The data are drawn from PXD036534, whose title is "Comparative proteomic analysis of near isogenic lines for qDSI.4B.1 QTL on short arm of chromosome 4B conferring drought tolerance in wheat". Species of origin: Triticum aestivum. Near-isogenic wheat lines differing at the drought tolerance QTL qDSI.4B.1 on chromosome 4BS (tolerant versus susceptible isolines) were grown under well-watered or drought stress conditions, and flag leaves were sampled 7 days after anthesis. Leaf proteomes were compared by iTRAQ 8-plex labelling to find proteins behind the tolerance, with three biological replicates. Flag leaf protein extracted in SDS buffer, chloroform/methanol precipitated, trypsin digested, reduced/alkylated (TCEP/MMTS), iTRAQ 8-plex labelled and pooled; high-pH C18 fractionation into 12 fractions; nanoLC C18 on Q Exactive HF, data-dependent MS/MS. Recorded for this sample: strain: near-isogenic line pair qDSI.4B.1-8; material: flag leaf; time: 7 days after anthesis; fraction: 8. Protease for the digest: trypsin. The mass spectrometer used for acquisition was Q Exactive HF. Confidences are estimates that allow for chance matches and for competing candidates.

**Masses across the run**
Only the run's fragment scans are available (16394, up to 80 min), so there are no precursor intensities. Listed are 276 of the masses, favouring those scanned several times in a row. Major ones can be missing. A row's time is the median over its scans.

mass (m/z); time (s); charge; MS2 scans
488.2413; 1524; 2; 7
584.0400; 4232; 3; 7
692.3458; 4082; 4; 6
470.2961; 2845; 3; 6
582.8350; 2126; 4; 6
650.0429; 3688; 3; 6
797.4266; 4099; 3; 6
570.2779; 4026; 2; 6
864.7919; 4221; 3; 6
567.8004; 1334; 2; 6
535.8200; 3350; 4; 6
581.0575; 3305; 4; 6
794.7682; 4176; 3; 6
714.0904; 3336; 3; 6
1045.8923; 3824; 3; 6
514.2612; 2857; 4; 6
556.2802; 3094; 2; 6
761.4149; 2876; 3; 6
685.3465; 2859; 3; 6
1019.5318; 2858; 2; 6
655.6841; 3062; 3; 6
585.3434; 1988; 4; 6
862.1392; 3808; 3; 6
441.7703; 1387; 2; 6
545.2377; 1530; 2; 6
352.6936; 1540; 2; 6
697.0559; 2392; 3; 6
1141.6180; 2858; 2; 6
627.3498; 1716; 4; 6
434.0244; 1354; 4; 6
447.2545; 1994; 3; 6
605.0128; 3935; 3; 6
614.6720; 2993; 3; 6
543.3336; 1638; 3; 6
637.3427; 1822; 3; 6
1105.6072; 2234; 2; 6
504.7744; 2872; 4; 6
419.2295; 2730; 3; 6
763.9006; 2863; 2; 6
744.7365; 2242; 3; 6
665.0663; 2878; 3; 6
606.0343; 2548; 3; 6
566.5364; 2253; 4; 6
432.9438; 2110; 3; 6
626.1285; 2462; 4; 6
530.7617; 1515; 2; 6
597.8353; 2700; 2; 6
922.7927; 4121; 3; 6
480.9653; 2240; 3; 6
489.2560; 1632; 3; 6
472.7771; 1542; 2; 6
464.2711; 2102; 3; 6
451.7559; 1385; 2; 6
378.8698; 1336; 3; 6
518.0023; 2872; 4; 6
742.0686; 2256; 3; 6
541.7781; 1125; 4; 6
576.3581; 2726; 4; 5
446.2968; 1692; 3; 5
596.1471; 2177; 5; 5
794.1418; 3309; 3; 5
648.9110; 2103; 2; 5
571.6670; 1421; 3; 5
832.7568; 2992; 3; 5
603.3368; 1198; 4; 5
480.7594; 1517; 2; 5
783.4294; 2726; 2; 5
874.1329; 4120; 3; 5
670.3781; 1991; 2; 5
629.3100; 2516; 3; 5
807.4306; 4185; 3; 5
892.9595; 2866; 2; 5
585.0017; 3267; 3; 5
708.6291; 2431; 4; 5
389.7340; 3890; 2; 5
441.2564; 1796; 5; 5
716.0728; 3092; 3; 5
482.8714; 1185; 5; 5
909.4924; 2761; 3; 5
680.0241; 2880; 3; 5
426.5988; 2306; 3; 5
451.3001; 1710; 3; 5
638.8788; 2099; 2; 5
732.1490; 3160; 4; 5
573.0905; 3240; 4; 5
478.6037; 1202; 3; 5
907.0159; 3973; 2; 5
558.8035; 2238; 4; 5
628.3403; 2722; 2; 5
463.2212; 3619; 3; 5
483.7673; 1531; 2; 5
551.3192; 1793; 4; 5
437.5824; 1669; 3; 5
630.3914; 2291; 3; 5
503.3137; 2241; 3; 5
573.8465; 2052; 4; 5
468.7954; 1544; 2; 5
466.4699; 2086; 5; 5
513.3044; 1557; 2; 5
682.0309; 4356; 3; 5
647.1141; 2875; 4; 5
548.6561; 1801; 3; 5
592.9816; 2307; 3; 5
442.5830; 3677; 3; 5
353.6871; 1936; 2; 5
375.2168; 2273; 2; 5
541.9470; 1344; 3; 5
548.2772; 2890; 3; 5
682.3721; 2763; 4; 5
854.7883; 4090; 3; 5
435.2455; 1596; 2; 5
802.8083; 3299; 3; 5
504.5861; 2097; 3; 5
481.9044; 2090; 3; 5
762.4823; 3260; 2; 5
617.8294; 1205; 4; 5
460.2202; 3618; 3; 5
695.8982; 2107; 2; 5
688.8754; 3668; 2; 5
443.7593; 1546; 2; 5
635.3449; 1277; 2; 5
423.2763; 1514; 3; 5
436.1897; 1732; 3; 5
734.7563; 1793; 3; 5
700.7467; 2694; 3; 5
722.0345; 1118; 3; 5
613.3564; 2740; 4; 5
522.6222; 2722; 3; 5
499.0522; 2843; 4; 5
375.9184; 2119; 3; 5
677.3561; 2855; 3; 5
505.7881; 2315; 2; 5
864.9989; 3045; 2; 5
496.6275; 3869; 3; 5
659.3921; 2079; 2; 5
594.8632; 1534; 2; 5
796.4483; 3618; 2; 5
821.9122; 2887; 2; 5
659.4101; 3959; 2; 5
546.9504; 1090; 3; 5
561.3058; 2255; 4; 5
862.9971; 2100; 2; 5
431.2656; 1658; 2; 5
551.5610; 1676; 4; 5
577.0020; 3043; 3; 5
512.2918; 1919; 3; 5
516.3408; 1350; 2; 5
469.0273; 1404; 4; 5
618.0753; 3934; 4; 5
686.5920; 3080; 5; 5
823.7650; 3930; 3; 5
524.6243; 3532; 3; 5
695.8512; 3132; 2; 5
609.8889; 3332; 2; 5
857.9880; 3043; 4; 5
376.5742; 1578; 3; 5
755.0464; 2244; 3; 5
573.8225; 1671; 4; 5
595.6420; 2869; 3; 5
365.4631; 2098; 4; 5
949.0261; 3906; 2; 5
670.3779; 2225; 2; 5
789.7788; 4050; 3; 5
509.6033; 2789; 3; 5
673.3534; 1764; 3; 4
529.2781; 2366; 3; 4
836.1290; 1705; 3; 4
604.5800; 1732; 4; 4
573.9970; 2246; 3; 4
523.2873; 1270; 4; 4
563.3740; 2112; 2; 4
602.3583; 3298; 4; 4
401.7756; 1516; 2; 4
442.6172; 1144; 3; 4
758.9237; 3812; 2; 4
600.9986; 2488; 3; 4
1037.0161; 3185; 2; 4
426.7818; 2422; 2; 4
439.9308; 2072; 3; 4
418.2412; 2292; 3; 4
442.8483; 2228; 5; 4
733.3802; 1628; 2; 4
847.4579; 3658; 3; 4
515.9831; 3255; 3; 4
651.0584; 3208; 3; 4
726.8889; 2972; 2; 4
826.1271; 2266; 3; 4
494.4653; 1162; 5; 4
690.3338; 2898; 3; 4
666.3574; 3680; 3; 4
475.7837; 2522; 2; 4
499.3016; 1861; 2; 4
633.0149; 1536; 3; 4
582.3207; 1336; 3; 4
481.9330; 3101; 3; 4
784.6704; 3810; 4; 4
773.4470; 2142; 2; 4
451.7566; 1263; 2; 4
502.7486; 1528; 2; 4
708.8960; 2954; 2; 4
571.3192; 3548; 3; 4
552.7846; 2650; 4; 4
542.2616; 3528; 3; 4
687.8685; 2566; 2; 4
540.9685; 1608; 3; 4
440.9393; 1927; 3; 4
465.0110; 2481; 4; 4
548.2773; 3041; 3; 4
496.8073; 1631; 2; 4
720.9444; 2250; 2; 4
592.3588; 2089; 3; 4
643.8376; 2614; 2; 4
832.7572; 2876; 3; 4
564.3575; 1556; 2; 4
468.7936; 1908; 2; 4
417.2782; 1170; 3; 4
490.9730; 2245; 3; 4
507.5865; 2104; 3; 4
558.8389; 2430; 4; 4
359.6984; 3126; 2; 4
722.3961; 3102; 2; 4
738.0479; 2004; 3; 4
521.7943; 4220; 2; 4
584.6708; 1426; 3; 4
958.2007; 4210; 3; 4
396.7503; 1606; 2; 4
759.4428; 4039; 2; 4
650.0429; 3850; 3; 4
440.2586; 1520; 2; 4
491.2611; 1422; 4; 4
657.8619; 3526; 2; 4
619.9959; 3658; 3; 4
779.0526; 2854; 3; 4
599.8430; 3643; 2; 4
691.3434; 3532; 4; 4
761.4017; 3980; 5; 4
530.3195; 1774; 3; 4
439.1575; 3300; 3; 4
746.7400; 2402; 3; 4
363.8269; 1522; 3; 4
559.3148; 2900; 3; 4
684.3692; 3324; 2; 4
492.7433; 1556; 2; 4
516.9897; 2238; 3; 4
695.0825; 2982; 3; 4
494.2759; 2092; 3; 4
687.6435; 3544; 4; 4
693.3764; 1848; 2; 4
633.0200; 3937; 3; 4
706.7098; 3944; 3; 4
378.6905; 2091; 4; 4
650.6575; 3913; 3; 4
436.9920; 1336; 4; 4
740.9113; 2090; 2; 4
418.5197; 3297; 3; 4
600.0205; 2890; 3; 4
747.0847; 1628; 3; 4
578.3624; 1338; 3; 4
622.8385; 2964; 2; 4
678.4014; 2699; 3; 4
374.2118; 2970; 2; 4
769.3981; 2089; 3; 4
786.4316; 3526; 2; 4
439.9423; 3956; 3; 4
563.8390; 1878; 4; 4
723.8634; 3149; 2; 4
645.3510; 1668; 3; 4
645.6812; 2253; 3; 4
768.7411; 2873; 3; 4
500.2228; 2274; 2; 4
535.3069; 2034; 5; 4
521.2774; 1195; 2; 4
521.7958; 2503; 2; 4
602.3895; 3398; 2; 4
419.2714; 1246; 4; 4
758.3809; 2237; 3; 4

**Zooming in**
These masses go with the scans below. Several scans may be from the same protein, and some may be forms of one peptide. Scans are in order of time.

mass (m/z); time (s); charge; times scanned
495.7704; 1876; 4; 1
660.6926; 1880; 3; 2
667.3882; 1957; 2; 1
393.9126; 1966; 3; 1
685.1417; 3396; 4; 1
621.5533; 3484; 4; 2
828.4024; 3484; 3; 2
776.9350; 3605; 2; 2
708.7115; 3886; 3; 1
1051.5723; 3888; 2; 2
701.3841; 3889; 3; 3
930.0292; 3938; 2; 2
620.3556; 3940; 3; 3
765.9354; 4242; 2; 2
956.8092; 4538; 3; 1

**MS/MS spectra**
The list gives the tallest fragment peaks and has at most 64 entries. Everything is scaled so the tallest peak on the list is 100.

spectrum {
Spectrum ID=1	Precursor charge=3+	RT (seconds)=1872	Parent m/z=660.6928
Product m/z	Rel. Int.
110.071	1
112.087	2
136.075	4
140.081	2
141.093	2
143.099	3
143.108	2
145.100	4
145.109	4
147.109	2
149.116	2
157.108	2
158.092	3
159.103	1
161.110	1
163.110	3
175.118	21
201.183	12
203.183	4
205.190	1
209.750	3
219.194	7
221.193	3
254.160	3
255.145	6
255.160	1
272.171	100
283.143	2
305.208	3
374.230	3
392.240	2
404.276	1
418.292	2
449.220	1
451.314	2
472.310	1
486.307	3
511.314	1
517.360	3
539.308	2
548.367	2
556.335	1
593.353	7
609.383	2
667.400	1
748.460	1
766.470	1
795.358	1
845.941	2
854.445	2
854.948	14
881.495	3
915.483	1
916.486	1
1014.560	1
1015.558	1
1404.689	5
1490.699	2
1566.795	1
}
Peak assignments: 175.118 y1, 272.171 y2, 795.358 y7, 392.240 b1, 539.308 b2, 486.307 b3++, 593.353 b5++, 854.948 b10++, 157.108 y1-H2O, 158.092 y1-NH3, 254.160 y2-H2O, 255.145 y2-NH3, 845.941 b10-H2O++, 511.314 a2, 112.087 immonium R-NH3, 136.075 immonium Y, 305.208 cleaved tag
Putative peptide: (itraq8)-SFK(itraq8)VDGTSYDPR
Match confidence: high
Protein: P-type Ca(2+) transporter (CFC21_005226, A0A9R1IP72)

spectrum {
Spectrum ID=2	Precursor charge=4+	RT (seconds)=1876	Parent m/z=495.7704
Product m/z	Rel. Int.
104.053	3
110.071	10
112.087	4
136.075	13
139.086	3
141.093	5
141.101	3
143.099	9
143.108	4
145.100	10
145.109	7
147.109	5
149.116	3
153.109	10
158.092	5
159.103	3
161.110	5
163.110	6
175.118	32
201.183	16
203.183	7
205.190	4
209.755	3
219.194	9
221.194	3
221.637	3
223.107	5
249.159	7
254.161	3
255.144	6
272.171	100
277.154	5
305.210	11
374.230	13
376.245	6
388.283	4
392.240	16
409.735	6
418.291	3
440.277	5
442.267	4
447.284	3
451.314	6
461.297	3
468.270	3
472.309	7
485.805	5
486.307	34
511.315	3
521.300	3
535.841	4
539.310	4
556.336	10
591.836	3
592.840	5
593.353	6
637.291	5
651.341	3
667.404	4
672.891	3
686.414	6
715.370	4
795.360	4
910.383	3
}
The same neutral mass as scan 1, in a different charge state and at about the same time. The peaks in common include scan 1's b1, b2, b3++, b5++, y1, y2 and y7.
Peak assignments: 175.118 y1, 272.171 y2, 637.291 y5, 795.360 y7, 910.383 y8, 392.240 b1, 539.310 b2, 486.307 b3++, 535.841 b4++, 593.353 b5++, 158.092 y1-NH3, 254.161 y2-H2O, 255.144 y2-NH3, 521.300 b2-H2O, 511.315 a2, 112.087 immonium R-NH3, 136.075 immonium Y, 305.210 cleaved tag
Putative peptide: (itraq8)-SFK(itraq8)VDGTSYDPR
Match confidence: high
Protein: P-type Ca(2+) transporter (CFC21_005226, A0A9R1IP72)

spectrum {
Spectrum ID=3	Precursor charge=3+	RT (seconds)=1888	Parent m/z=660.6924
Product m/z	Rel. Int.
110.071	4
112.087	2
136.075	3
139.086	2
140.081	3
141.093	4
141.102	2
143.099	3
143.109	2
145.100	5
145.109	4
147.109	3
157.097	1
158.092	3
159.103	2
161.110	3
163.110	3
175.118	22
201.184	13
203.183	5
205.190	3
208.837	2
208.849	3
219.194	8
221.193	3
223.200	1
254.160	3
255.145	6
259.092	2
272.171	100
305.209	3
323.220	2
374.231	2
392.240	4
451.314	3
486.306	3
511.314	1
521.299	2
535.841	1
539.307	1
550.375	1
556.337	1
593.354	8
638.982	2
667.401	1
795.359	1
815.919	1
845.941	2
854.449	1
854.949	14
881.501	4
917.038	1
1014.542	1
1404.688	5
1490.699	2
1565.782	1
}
Same precursor as scan 1 and at about the same time. Recurring here: that scan's b1, b2, b3++, b5++, b10++, y1, y2 and y7.
Peak assignments: 175.118 y1, 272.171 y2, 795.359 y7, 392.240 b1, 539.307 b2, 486.306 b3++, 535.841 b4++, 593.354 b5++, 854.949 b10++, 158.092 y1-NH3, 254.160 y2-H2O, 255.145 y2-NH3, 521.299 b2-H2O, 845.941 b10-H2O++, 511.314 a2, 112.087 immonium R-NH3, 136.075 immonium Y, 305.209 cleaved tag
Putative peptide: (itraq8)-SFK(itraq8)VDGTSYDPR
Match confidence: high
Protein: P-type Ca(2+) transporter (CFC21_005226, A0A9R1IP72)

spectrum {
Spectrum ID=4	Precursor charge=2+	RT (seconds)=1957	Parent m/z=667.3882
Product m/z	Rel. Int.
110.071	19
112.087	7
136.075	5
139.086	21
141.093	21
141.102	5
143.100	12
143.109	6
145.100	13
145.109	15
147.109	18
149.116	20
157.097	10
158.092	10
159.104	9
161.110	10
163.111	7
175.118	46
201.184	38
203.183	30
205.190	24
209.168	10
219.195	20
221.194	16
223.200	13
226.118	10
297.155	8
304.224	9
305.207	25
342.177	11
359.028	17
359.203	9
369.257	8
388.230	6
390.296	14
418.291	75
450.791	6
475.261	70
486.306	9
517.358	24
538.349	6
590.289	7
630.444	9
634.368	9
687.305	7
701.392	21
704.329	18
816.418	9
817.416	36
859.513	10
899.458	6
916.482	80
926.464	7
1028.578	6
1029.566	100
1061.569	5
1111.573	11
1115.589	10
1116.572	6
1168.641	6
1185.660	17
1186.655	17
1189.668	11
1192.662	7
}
Peak assignments: 175.118 y1, 388.230 y4, 475.261 y5, 590.289 y6, 704.329 y7, 817.416 y8, 916.482 y9, 418.291 b1, 517.358 b2, 630.444 b3, 859.513 b5, 158.092 y1-NH3, 687.305 y7-NH3, 899.458 y9-NH3, 390.296 a1, 112.087 immonium R-NH3
Putative peptide: (itraq8)-IVINDSGGVR
Match confidence: high
Protein: Glyceraldehyde-3-phosphate dehydrogenase (LOC123098850, A0A3B6JMT4)

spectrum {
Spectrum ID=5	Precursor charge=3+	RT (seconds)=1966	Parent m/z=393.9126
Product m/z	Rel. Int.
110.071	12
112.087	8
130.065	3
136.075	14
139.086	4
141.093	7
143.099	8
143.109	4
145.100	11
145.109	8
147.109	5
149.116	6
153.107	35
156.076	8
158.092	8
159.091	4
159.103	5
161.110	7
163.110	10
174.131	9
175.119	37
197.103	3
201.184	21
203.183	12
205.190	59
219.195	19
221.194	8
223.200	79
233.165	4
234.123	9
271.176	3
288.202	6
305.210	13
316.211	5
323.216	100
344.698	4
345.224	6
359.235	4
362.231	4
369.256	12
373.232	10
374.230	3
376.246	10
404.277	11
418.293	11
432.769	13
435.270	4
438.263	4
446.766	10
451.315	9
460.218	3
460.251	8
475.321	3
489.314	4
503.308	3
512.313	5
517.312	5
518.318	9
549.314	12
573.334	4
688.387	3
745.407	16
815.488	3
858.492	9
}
Peak assignments: 175.119 y1, 288.202 y2, 435.270 y3, 549.314 y4, 418.293 b1, 475.321 b2, 316.211 b3++, 373.232 b4++, 446.766 b5++, 503.308 b6++, 158.092 y1-NH3, 271.176 y2-NH3, 688.387 y5-NH3, 344.698 y5-NH3++, 745.407 y6-NH3, 112.087 immonium R-NH3, 305.210 cleaved tag
Putative peptide: (itraq8)-IGRNFLR
Match confidence: high
Protein: Glyceraldehyde-3-phosphate dehydrogenase (LOC123098850, A0A3B6JMT4)

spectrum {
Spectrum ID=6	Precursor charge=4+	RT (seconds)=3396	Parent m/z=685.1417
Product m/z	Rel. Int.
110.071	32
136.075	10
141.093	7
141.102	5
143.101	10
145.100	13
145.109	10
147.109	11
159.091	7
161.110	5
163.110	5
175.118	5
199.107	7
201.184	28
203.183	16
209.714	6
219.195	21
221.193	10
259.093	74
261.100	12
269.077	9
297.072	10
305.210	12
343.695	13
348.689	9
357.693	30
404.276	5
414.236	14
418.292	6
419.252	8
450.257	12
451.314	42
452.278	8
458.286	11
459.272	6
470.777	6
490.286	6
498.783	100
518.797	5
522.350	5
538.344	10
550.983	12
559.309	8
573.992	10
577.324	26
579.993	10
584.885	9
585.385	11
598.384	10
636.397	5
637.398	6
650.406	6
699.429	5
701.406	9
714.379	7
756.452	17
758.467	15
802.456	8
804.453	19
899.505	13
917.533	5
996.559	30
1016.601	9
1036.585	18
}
Peak assignments: 451.314 y1, 598.384 y2, 699.429 y3, 756.452 y4, 899.505 y10++, 419.252 b1, 490.286 b2, 577.324 b3, 714.379 b4, 357.693 b4++, 414.236 b5++, 470.777 b6++, 458.286 b7+++, 550.983 b9+++, 579.993 b10+++, 559.309 b3-H2O, 348.689 b4-H2O++, 110.071 immonium H, 136.075 immonium Y, 305.210 cleaved tag
Putative peptide: (itraq8)-NASHLLK(itraq8)YDSMLGTFK(itraq8)
Match confidence: high
Protein: Glyceraldehyde-3-phosphate dehydrogenase (LOC123098850, A0A3B6JMT4)

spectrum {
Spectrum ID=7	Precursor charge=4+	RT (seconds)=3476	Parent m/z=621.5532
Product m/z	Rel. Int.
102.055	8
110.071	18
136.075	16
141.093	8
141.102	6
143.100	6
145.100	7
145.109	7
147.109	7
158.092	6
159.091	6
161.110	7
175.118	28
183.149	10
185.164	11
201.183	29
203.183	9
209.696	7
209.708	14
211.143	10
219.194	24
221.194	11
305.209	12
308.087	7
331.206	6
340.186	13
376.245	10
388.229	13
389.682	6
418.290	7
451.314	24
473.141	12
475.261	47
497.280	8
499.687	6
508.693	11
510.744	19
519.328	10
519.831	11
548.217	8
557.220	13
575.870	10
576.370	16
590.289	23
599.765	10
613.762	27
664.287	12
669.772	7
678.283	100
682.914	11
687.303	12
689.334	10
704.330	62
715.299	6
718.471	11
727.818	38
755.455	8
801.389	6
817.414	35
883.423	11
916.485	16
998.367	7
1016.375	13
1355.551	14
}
Relative to scan 4, the neutral mass is about 1149.42 Da heavier. Shared peaks include that scan's y1, y4, y5, y6, y7, y8 and y9.
Peak assignments: 175.118 y1, 331.206 y3, 388.229 y4, 475.261 y5, 590.289 y6, 704.330 y7, 817.414 y8, 916.485 y9, 473.141 b3, 1016.375 b8, 508.693 b8++, 557.220 b9++, 613.762 b10++, 1355.551 b11, 678.283 b11++, 727.818 b12++, 158.092 y1-NH3, 687.303 y7-NH3, 998.367 b8-H2O, 499.687 b8-H2O++, 548.217 b9-H2O++, 669.772 b11-NH3++, 308.087 a2, 183.149 internal-PL-CO, 211.143 internal-PL, 340.186 internal-PLE, 102.055 immonium E, 110.071 immonium H, 159.091 immonium W
Putative peptide: C(mmts)WHGRENSPLEVIVINDSGGVR
Match confidence: high
Protein: Glyceraldehyde-3-phosphate dehydrogenase (LOC123098850, A0A3B6JMT4)

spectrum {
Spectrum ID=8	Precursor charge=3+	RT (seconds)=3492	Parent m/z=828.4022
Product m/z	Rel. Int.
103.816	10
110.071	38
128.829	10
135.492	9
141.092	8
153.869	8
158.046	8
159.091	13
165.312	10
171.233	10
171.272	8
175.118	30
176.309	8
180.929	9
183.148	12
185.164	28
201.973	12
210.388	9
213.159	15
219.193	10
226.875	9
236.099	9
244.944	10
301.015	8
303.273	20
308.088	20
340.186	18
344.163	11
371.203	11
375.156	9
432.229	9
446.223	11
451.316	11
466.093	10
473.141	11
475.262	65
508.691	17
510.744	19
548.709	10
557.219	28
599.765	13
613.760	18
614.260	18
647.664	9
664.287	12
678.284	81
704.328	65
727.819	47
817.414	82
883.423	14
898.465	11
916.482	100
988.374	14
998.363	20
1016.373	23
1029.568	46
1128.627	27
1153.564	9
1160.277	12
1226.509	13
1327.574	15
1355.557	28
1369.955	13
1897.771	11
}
Same neutral mass as scan 7, in a different charge state and at about the same time. Recurring here: scan 7's b11, b11++, b12++, y1, y5, y7, y8 and y9.
Peak assignments: 175.118 y1, 475.262 y5, 704.328 y7, 817.414 y8, 916.482 y9, 1029.568 y10, 1128.627 y11, 473.141 b3, 1016.373 b8, 508.691 b8++, 557.219 b9++, 1226.509 b10, 613.760 b10++, 1355.557 b11, 678.284 b11++, 727.819 b12++, 371.203 y4-NH3, 898.465 y9-H2O, 998.363 b8-H2O, 548.709 b9-NH3++, 308.088 a2, 185.164 internal-VI-CO, 213.159 internal-VI, 340.186 internal-PLE, 110.071 immonium H, 159.091 immonium W, 614.260 b10++ M+1
Putative peptide: C(mmts)WHGRENSPLEVIVINDSGGVR
Match confidence: high
Protein: Glyceraldehyde-3-phosphate dehydrogenase (LOC123098850, A0A3B6JMT4)

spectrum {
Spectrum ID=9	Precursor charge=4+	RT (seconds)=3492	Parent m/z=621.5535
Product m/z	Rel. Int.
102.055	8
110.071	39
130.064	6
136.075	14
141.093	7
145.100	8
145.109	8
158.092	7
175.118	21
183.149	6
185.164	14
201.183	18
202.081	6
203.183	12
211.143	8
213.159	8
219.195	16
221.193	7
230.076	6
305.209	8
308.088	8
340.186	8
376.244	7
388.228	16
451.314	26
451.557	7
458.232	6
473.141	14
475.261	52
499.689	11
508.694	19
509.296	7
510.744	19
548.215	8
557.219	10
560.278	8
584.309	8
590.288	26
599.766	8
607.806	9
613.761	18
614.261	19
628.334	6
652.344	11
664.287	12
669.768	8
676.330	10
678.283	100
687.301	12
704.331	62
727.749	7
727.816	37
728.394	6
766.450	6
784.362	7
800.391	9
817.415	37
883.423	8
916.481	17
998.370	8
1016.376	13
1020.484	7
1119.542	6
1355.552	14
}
The same neutral mass as scan 8, in a different charge state and at about the same time. Recurring here: that scan's b11, b11++, b12++, y1, y5, y7, y8 and y9.
Peak assignments: 175.118 y1, 388.228 y4, 475.261 y5, 590.288 y6, 704.331 y7, 817.415 y8, 916.481 y9, 473.141 b3, 1016.376 b8, 508.694 b8++, 557.219 b9++, 613.761 b10++, 1355.552 b11, 678.283 b11++, 727.816 b12++, 784.362 b13++, 158.092 y1-NH3, 458.232 y5-NH3, 687.301 y7-NH3, 800.391 y8-NH3, 998.370 b8-H2O, 499.689 b8-H2O++, 548.215 b9-H2O++, 669.768 b11-NH3++, 308.088 a2, 183.149 internal-PL-CO, 185.164 internal-VI-CO, 202.081 internal-NS, 211.143 internal-PL, 213.159 internal-VI, 230.076 internal-ND, 340.186 internal-PLE, 102.055 immonium E, 110.071 immonium H, 614.261 b10++ M+1
Putative peptide: C(mmts)WHGRENSPLEVIVINDSGGVR
Match confidence: high
Protein: Glyceraldehyde-3-phosphate dehydrogenase (LOC123098850, A0A3B6JMT4)

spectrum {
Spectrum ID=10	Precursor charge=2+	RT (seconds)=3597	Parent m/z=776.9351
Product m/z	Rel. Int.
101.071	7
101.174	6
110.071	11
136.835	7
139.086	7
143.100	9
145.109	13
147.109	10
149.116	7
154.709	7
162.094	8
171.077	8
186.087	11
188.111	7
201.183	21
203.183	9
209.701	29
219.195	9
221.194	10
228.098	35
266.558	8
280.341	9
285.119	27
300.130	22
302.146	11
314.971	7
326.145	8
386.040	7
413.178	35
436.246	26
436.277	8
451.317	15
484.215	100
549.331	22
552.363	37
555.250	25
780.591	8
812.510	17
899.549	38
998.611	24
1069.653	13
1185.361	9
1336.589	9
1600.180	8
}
Peak assignments: 451.317 y1, 552.363 y2, 812.510 y4, 899.549 y5, 998.611 y6, 1069.653 y7, 171.077 b2, 228.098 b3, 285.119 b4, 413.178 b5, 484.215 b6, 555.250 b7, 186.087 internal-GQ, 300.130 internal-GGGQ, 101.071 immonium Q
Putative peptide: (ac)-AGGGQAAVSFLTK(itraq8)
Match confidence: high
Protein: Prohibitin (CFC21_088162, A0A9R1LBB2)

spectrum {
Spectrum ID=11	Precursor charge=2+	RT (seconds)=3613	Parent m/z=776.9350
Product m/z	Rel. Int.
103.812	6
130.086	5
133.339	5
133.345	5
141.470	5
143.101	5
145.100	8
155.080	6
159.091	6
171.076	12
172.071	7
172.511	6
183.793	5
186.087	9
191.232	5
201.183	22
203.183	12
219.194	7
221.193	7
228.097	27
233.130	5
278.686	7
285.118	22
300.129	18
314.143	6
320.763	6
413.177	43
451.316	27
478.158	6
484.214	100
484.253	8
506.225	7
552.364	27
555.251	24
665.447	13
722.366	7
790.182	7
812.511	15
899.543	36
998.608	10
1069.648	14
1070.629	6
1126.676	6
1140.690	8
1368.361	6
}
The same precursor as scan 10 and at about the same time. Recurring here: scan 10's b6, b7, y1, y2, y4, y5, y6 and y7.
Peak assignments: 451.316 y1, 552.364 y2, 665.447 y3, 812.511 y4, 899.543 y5, 998.608 y6, 1069.648 y7, 1140.690 y8, 171.076 b2, 228.097 b3, 285.118 b4, 413.177 b5, 484.214 b6, 555.251 b7, 172.071 internal-GGG, 186.087 internal-GQ, 300.129 internal-GGGQ, 314.143 internal-GGQA
Putative peptide: (ac)-AGGGQAAVSFLTK(itraq8)
Match confidence: high
Protein: Prohibitin (CFC21_088162, A0A9R1LBB2)

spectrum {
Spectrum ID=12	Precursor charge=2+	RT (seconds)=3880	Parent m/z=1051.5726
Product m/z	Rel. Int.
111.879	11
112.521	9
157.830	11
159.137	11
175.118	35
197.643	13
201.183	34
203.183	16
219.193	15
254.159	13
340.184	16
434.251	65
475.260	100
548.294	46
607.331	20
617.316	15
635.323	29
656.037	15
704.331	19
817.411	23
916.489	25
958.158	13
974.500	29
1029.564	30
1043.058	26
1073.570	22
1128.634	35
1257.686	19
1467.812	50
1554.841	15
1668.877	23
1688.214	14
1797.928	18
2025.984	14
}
Relative to scan 7, the neutral mass is about 381.05 Da lighter. Shared peaks include scan 7's y1, y5, y7, y8 and y9. Shifted by that mass: scan 7's b8 to 635.323 (b3 here), b11 to 974.500 (b6 here).
Peak assignments: 175.118 y1, 475.260 y5, 704.331 y7, 817.411 y8, 916.489 y9, 1029.564 y10, 1128.634 y11, 1257.686 y12, 1467.812 y14, 1554.841 y15, 1668.877 y16, 434.251 b1, 548.294 b2, 635.323 b3, 974.500 b6, 1073.570 b7, 617.316 b3-H2O, 607.331 a3, 1043.058 precursor-NH3++, 340.184 internal-PLE
Putative peptide: (itraq8)-ENSPLEVIVINDSGGVR
Match confidence: high
Protein: Glyceraldehyde-3-phosphate dehydrogenase (LOC123098850, A0A3B6JMT4)

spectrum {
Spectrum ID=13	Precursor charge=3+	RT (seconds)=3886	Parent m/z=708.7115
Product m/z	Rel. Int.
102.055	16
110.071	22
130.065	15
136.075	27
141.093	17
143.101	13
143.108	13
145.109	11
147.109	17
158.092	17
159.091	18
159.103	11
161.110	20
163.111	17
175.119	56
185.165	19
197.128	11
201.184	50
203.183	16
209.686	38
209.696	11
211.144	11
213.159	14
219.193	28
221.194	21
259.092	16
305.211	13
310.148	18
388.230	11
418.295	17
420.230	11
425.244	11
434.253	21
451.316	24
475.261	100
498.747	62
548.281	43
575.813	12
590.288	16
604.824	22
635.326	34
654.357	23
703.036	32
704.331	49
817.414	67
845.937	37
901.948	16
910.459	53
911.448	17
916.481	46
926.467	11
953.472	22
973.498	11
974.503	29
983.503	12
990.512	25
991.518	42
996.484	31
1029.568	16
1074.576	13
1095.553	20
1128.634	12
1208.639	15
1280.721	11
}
Compared with scan 12, the neutral mass is about 21.98 Da heavier. Recurring here: that scan's b3, y1, y5, y7, y8, y9, y10 and y11. Shifted by that mass: that scan's b6 to 996.484, b7 to 1095.553.
Peak assignments: 175.119 y1, 388.230 y4, 475.261 y5, 590.288 y6, 704.331 y7, 817.414 y8, 916.481 y9, 1029.568 y10, 1128.634 y11, 845.937 y16++, 434.253 b1, 635.326 b3, 996.484 b6, 1095.553 b7, 1208.639 b8, 158.092 y1-NH3, 703.036 precursor-NH3+++, 102.055 immonium E, 305.211 cleaved tag
Putative peptide: (itraq8)-ENSPLEVIVINDSGGVR plus a sodium ion in place of a proton (+21.982 Da), site not determined
Match confidence: fairly high
Protein: Glyceraldehyde-3-phosphate dehydrogenase (LOC123098850, A0A3B6JMT4)

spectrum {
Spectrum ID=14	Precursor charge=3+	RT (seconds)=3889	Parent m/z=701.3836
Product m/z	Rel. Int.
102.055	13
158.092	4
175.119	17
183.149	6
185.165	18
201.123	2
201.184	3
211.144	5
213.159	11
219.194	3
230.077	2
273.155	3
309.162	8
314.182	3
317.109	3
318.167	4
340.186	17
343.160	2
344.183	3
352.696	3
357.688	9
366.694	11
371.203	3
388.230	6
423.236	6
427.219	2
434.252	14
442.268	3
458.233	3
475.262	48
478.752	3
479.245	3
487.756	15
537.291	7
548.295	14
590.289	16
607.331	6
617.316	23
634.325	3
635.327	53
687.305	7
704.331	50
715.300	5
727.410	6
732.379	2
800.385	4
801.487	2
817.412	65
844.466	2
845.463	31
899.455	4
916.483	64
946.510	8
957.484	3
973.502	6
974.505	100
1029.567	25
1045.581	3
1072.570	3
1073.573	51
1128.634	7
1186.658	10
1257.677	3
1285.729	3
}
Same neutral mass as scan 12, at another charge and at about the same time. Recurring here: scan 12's y1, y5, y7, y8, y9, y10, y11 and y12.
Peak assignments: 175.119 y1, 388.230 y4, 475.262 y5, 590.289 y6, 704.331 y7, 817.412 y8, 916.483 y9, 1029.567 y10, 1128.634 y11, 1257.677 y12, 434.252 b1, 548.295 b2, 635.327 b3, 732.379 b4, 845.463 b5, 974.505 b6, 1073.573 b7, 1186.658 b8, 1285.729 b9, 158.092 y1-NH3, 314.182 y3-NH3, 371.203 y4-NH3, 458.233 y5-NH3, 687.305 y7-NH3, 800.385 y8-NH3, 899.455 y9-NH3, 617.316 b3-H2O, 957.484 b6-NH3, 607.331 a3, 946.510 a6, 1045.581 a7, 183.149 internal-PL-CO, 185.165 internal-VI-CO, 211.144 internal-PL, 213.159 internal-VI, 230.077 internal-ND, 317.109 internal-NDS, 340.186 internal-PLE, 343.160 internal-IND, 427.219 internal-SPLE, 102.055 immonium E
Putative peptide: (itraq8)-ENSPLEVIVINDSGGVR
Match confidence: high
Protein: Glyceraldehyde-3-phosphate dehydrogenase (LOC123098850, A0A3B6JMT4)

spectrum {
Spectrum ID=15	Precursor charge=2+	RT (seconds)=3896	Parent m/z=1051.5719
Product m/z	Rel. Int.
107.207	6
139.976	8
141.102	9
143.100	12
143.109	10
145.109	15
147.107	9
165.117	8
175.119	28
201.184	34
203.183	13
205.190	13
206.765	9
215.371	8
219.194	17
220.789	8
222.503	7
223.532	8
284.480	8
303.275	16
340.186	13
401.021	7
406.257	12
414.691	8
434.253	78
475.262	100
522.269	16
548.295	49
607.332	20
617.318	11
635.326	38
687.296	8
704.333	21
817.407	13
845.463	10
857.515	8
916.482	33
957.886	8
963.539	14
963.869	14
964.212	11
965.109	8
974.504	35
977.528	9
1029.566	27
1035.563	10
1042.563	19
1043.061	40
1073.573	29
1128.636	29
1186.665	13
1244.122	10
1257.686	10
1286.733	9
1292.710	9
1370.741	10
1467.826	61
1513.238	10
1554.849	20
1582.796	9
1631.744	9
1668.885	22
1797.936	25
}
Same neutral mass as scan 14, in a different charge state and at about the same time. Recurring here: that scan's y1, y5, y7, y8, y9, y10, y11 and y12.
Peak assignments: 175.119 y1, 475.262 y5, 704.333 y7, 817.407 y8, 916.482 y9, 1029.566 y10, 1128.636 y11, 1257.686 y12, 1370.741 y13, 1467.826 y14, 1554.849 y15, 1668.885 y16, 434.253 b1, 548.295 b2, 635.326 b3, 845.463 b5, 974.504 b6, 1073.573 b7, 1186.665 b8, 687.296 y7-NH3, 617.318 b3-H2O, 406.257 a1, 607.332 a3, 1042.563 precursor-H2O++, 1043.061 precursor-NH3++, 340.186 internal-PLE
Putative peptide: (itraq8)-ENSPLEVIVINDSGGVR
Match confidence: high
Protein: Glyceraldehyde-3-phosphate dehydrogenase (LOC123098850, A0A3B6JMT4)

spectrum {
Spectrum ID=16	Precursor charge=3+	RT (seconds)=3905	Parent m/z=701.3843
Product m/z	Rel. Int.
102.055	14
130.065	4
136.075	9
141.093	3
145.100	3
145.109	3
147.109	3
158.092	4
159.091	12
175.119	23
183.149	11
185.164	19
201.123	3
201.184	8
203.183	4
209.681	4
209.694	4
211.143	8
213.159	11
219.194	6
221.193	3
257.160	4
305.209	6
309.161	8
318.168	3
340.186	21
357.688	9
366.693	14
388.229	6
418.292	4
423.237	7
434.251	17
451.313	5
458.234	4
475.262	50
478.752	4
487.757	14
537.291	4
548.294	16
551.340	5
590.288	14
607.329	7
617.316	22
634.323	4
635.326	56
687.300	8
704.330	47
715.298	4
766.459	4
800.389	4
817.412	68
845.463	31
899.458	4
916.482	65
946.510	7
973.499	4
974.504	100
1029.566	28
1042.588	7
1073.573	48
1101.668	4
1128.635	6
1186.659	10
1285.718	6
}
Same neutral mass as scan 12, in a different charge state and at about the same time. The peaks in common include that scan's b7, y1, y5, y7, y8, y9, y10 and y11.
Peak assignments: 175.119 y1, 388.229 y4, 475.262 y5, 590.288 y6, 704.330 y7, 817.412 y8, 916.482 y9, 1029.566 y10, 1128.635 y11, 434.251 b1, 548.294 b2, 635.326 b3, 845.463 b5, 974.504 b6, 1073.573 b7, 1186.659 b8, 1285.718 b9, 158.092 y1-NH3, 257.160 y2-NH3, 458.234 y5-NH3, 687.300 y7-NH3, 800.389 y8-NH3, 899.458 y9-NH3, 617.316 b3-H2O, 607.329 a3, 946.510 a6, 183.149 internal-PL-CO, 185.164 internal-VI-CO, 211.143 internal-PL, 213.159 internal-VI, 340.186 internal-PLE, 102.055 immonium E
Putative peptide: (itraq8)-ENSPLEVIVINDSGGVR
Match confidence: high
Protein: Glyceraldehyde-3-phosphate dehydrogenase (LOC123098850, A0A3B6JMT4)

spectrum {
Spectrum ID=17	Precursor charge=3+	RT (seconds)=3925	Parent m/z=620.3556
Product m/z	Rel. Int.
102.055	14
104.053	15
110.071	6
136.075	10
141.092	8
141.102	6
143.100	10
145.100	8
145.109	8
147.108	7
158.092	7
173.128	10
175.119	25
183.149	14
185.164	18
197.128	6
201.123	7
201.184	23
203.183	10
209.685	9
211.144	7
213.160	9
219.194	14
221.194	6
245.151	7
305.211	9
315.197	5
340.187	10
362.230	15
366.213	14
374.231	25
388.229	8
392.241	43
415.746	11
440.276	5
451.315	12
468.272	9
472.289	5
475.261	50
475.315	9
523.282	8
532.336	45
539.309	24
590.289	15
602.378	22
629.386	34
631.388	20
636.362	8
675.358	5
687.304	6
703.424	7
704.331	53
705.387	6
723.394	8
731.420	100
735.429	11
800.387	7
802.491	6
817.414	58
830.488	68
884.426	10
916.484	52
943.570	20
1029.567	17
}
Against scan 14, this peptide measures about 243.08 Da lighter. Shared peaks include scan 14's y1, y4, y5, y6, y7, y8, y9 and y10. Shifted by that mass: scan 14's b3 to 392.241 (b1 here), b5 to 602.378 (b3 here), b6 to 731.420 (b4 here), b7 to 830.488 (b5 here), b8 to 943.570 (b6 here).
Peak assignments: 175.119 y1, 388.229 y4, 475.261 y5, 590.289 y6, 704.331 y7, 817.414 y8, 916.484 y9, 1029.567 y10, 392.241 b1, 602.378 b3, 731.420 b4, 830.488 b5, 943.570 b6, 158.092 y1-NH3, 687.304 y7-NH3, 800.387 y8-NH3, 703.424 a4, 802.491 a5, 183.149 internal-PL-CO, 185.164 internal-VI-CO, 211.144 internal-PL, 213.160 internal-VI, 340.187 internal-PLE, 102.055 immonium E, 305.211 cleaved tag
Putative peptide: (itraq8)-SPLEVIVINDSGGVR
Match confidence: high
Protein: Glyceraldehyde-3-phosphate dehydrogenase (LOC123098850, A0A3B6JMT4)

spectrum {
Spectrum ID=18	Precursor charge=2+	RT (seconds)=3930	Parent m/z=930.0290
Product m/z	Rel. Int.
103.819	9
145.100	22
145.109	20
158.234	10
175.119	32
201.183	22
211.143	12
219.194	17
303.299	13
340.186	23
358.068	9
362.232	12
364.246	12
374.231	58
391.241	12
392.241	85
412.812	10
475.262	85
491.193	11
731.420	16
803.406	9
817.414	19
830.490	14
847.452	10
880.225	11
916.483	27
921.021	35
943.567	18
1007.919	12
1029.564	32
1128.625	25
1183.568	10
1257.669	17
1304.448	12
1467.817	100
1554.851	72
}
The same neutral mass as scan 17, at another charge and at about the same time. The peaks in common include scan 17's b4, b5, b6, y1, y5, y8, y9 and y10.
Peak assignments: 175.119 y1, 475.262 y5, 817.414 y8, 916.483 y9, 1029.564 y10, 1128.625 y11, 1257.669 y12, 1467.817 y14, 392.241 b1, 731.420 b4, 830.490 b5, 943.567 b6, 364.246 a1, 921.021 precursor-H2O++, 211.143 internal-PL, 340.186 internal-PLE
Putative peptide: (itraq8)-SPLEVIVINDSGGVR
Match confidence: high
Protein: Glyceraldehyde-3-phosphate dehydrogenase (LOC123098850, A0A3B6JMT4)

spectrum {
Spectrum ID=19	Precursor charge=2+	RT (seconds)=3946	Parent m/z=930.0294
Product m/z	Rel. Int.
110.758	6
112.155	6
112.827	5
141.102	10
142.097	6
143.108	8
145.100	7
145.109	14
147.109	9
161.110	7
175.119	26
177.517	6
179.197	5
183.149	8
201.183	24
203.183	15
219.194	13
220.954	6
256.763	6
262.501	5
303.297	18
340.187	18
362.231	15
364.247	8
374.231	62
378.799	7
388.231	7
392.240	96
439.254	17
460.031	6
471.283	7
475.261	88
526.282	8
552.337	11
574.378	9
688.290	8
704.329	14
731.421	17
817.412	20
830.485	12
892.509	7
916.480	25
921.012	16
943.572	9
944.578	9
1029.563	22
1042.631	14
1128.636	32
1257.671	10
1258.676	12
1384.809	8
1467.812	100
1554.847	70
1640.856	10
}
The same neutral mass as scan 17, at another charge and at about the same time. The peaks in common include that scan's b6, y1, y4, y5, y7, y8, y9 and y10.
Peak assignments: 175.119 y1, 388.231 y4, 475.261 y5, 704.329 y7, 817.412 y8, 916.480 y9, 1029.563 y10, 1128.636 y11, 1257.671 y12, 1467.812 y14, 392.240 b1, 731.421 b4, 830.485 b5, 943.572 b6, 1042.631 b7, 1384.809 b10, 471.283 b2-H2O, 364.247 a1, 574.378 a3, 921.012 precursor-H2O++, 340.187 internal-PLE, 439.254 internal-PLEV, 552.337 internal-PLEVI, 944.578 b6 M+1, 1258.676 y12 M+1
Putative peptide: (itraq8)-SPLEVIVINDSGGVR
Match confidence: high
Protein: Glyceraldehyde-3-phosphate dehydrogenase (LOC123098850, A0A3B6JMT4)

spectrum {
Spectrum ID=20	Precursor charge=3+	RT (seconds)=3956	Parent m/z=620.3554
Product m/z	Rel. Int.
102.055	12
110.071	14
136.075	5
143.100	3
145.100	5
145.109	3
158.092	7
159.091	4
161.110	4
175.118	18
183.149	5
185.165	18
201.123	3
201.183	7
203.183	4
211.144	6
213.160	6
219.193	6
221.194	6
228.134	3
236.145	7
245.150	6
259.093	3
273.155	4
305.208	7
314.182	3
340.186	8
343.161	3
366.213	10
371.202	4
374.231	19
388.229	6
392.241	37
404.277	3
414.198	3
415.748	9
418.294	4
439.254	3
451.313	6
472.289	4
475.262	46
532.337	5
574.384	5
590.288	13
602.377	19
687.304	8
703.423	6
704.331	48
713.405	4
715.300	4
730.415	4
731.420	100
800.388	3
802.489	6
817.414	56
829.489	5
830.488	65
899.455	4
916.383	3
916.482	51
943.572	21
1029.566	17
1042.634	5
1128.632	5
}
The same neutral mass as scan 19, in a different charge state and at about the same time. Recurring here: that scan's y1, y4, y5, y7, y8, y9, y10 and y11.
Peak assignments: 175.118 y1, 388.229 y4, 475.262 y5, 590.288 y6, 704.331 y7, 817.414 y8, 916.482 y9, 1029.566 y10, 1128.632 y11, 392.241 b1, 602.377 b3, 731.420 b4, 830.488 b5, 943.572 b6, 1042.634 b7, 158.092 y1-NH3, 314.182 y3-NH3, 371.202 y4-NH3, 687.304 y7-NH3, 800.388 y8-NH3, 899.455 y9-NH3, 713.405 b4-H2O, 574.384 a3, 703.423 a4, 802.489 a5, 183.149 internal-PL-CO, 185.165 internal-VI-CO, 211.144 internal-PL, 213.160 internal-VI, 228.134 internal-IN, 340.186 internal-PLE, 343.161 internal-IND, 439.254 internal-PLEV, 102.055 immonium E
Putative peptide: (itraq8)-SPLEVIVINDSGGVR
Match confidence: high
Protein: Glyceraldehyde-3-phosphate dehydrogenase (LOC123098850, A0A3B6JMT4)

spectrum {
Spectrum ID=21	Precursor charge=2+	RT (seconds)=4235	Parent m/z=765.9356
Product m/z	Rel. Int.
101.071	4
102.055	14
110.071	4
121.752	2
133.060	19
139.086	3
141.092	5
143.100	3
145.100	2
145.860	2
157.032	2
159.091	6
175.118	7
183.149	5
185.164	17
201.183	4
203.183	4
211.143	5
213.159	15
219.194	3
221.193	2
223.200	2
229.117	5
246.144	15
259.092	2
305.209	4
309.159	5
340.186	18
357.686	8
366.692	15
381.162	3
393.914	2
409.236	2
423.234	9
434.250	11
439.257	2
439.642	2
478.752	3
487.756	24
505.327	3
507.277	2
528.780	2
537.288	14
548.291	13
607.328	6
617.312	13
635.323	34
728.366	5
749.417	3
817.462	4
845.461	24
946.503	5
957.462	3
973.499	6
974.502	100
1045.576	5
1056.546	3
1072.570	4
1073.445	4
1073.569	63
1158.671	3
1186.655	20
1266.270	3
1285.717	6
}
Relative to scan 14, this peptide measures about 571.27 Da lighter. Shared peaks include that scan's b1, b2, b3, b5, b6, b7, b8 and b9. Shifted by that mass: scan 14's y7 to 133.060 (y1 here), y8 to 246.144 (y2 here).
Peak assignments: 133.060 y1, 246.144 y2, 434.250 b1, 548.291 b2, 635.323 b3, 845.461 b5, 974.502 b6, 1073.569 b7, 1186.655 b8, 1285.717 b9, 229.117 y2-NH3, 617.312 b3-H2O, 957.462 b6-NH3, 1056.546 b7-NH3, 607.328 a3, 817.462 a5, 946.503 a6, 1045.576 a7, 183.149 internal-PL-CO, 185.164 internal-VI-CO, 211.143 internal-PL, 213.159 internal-VI, 340.186 internal-PLE, 102.055 immonium E, 305.209 cleaved tag
Putative peptide: (itraq8)-ENSPLEVIVIN
Match confidence: high
Protein: Glyceraldehyde-3-phosphate dehydrogenase (LOC123098850, A0A3B6JMT4)

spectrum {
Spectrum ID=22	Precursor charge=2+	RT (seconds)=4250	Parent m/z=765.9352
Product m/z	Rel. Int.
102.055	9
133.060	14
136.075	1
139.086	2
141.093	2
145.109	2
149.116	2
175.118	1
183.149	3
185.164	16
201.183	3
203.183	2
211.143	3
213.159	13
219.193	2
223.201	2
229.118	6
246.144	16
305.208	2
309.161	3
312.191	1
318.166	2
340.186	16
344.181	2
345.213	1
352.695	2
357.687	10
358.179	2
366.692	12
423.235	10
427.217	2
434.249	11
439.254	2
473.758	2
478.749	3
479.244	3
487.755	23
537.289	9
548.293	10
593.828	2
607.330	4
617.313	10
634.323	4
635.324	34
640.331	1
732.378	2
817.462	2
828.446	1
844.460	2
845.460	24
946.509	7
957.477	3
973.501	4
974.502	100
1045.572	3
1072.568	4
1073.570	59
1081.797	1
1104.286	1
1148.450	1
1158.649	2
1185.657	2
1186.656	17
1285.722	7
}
The same precursor as scan 21 and at about the same time. Shared peaks include that scan's b3, b5, b6, b7, b8, b9, y1 and y2.
Peak assignments: 133.060 y1, 246.144 y2, 345.213 y3, 434.249 b1, 548.293 b2, 635.324 b3, 732.378 b4, 845.460 b5, 974.502 b6, 1073.570 b7, 1186.656 b8, 1285.722 b9, 229.118 y2-NH3, 617.313 b3-H2O, 957.477 b6-NH3, 607.330 a3, 817.462 a5, 946.509 a6, 1045.572 a7, 183.149 internal-PL-CO, 185.164 internal-VI-CO, 211.143 internal-PL, 213.159 internal-VI, 340.186 internal-PLE, 427.217 internal-SPLE, 439.254 internal-PLEV, 102.055 immonium E, 305.208 cleaved tag
Putative peptide: (itraq8)-ENSPLEVIVIN
Match confidence: high
Protein: Glyceraldehyde-3-phosphate dehydrogenase (LOC123098850, A0A3B6JMT4)

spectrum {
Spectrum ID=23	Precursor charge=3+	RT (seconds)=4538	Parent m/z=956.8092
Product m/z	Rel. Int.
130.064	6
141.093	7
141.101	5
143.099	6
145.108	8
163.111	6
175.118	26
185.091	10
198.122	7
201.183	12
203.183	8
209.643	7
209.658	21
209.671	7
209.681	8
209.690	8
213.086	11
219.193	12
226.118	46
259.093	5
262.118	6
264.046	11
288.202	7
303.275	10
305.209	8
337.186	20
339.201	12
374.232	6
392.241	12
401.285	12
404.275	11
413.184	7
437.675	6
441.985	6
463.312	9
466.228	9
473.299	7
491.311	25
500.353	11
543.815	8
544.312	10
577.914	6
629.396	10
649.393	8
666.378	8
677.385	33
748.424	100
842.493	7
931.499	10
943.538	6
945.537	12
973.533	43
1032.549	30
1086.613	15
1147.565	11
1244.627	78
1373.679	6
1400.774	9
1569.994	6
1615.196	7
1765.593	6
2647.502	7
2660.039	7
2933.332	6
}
Peak assignments: 175.118 y1, 288.202 y2, 401.285 y3, 500.353 y4, 629.396 y5, 931.499 y8, 1032.549 y9, 1147.565 y10, 1244.627 y11, 392.241 b1, 491.311 b2, 677.385 b3, 748.424 b4, 973.533 b6, 1086.613 b7, 473.299 b2-H2O, 463.312 a2, 649.393 a3, 945.537 a6, 185.091 internal-PD-CO, 198.122 internal-PQ-CO, 213.086 internal-PD, 226.118 internal-PQ, 262.118 internal-FN, 264.046 internal-NC(mmts), 339.201 internal-PQI, 305.209 cleaved tag
Putative peptide: (itraq8)-SVWAPQIFNC(mmts)GAPDTGNMEVLLR
Match confidence: high
Protein: Acyl-CoA dehydrogenase family member 11 (CFC21_015446, A0A9R1DWC3)

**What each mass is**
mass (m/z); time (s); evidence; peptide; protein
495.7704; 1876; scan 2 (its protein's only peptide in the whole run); (itraq8)-SFK(itraq8)VDGTSYDPR; P-type Ca(2+) transporter (A0A9R1IP72) (rests on one peptide)
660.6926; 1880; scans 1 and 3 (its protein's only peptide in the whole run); (itraq8)-SFK(itraq8)VDGTSYDPR; P-type Ca(2+) transporter (A0A9R1IP72) (rests on one peptide)
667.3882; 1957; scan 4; (itraq8)-IVINDSGGVR; Glyceraldehyde-3-phosphate dehydrogenase (A0A3B6JMT4)
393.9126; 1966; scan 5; (itraq8)-IGRNFLR; Glyceraldehyde-3-phosphate dehydrogenase (A0A3B6JMT4)
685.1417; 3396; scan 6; (itraq8)-NASHLLK(itraq8)YDSMLGTFK(itraq8); Glyceraldehyde-3-phosphate dehydrogenase (A0A3B6JMT4)
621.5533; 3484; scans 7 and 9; C(mmts)WHGRENSPLEVIVINDSGGVR; Glyceraldehyde-3-phosphate dehydrogenase (A0A3B6JMT4)
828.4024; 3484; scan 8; C(mmts)WHGRENSPLEVIVINDSGGVR; Glyceraldehyde-3-phosphate dehydrogenase (A0A3B6JMT4)
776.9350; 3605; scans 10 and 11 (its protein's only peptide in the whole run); (ac)-AGGGQAAVSFLTK(itraq8); Prohibitin (A0A9R1LBB2) (rests on one peptide)
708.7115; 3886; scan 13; (itraq8)-ENSPLEVIVINDSGGVR with a sodium ion in place of a proton (+21.982 Da); the site is not settled; Glyceraldehyde-3-phosphate dehydrogenase (A0A3B6JMT4)
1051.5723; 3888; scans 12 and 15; (itraq8)-ENSPLEVIVINDSGGVR; Glyceraldehyde-3-phosphate dehydrogenase (A0A3B6JMT4)
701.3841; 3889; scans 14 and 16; (itraq8)-ENSPLEVIVINDSGGVR; Glyceraldehyde-3-phosphate dehydrogenase (A0A3B6JMT4)
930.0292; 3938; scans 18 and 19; (itraq8)-SPLEVIVINDSGGVR; Glyceraldehyde-3-phosphate dehydrogenase (A0A3B6JMT4)
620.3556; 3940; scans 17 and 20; (itraq8)-SPLEVIVINDSGGVR; Glyceraldehyde-3-phosphate dehydrogenase (A0A3B6JMT4)
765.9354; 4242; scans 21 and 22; (itraq8)-ENSPLEVIVIN; Glyceraldehyde-3-phosphate dehydrogenase (A0A3B6JMT4)
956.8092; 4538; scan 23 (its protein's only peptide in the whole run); (itraq8)-SVWAPQIFNC(mmts)GAPDTGNMEVLLR; Acyl-CoA dehydrogenase family member 11 (A0A9R1DWC3) (rests on one peptide)

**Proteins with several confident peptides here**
- Scans 4, 5, 6, 7, 8, 9, 12, 13, 14, 15, 16, 17, 18, 19, 20, 21 and 22: 7 peptides of Glyceraldehyde-3-phosphate dehydrogenase (LOC123098850, A0A3B6JMT4). These scans cover residues 88-132 of its 444 residues.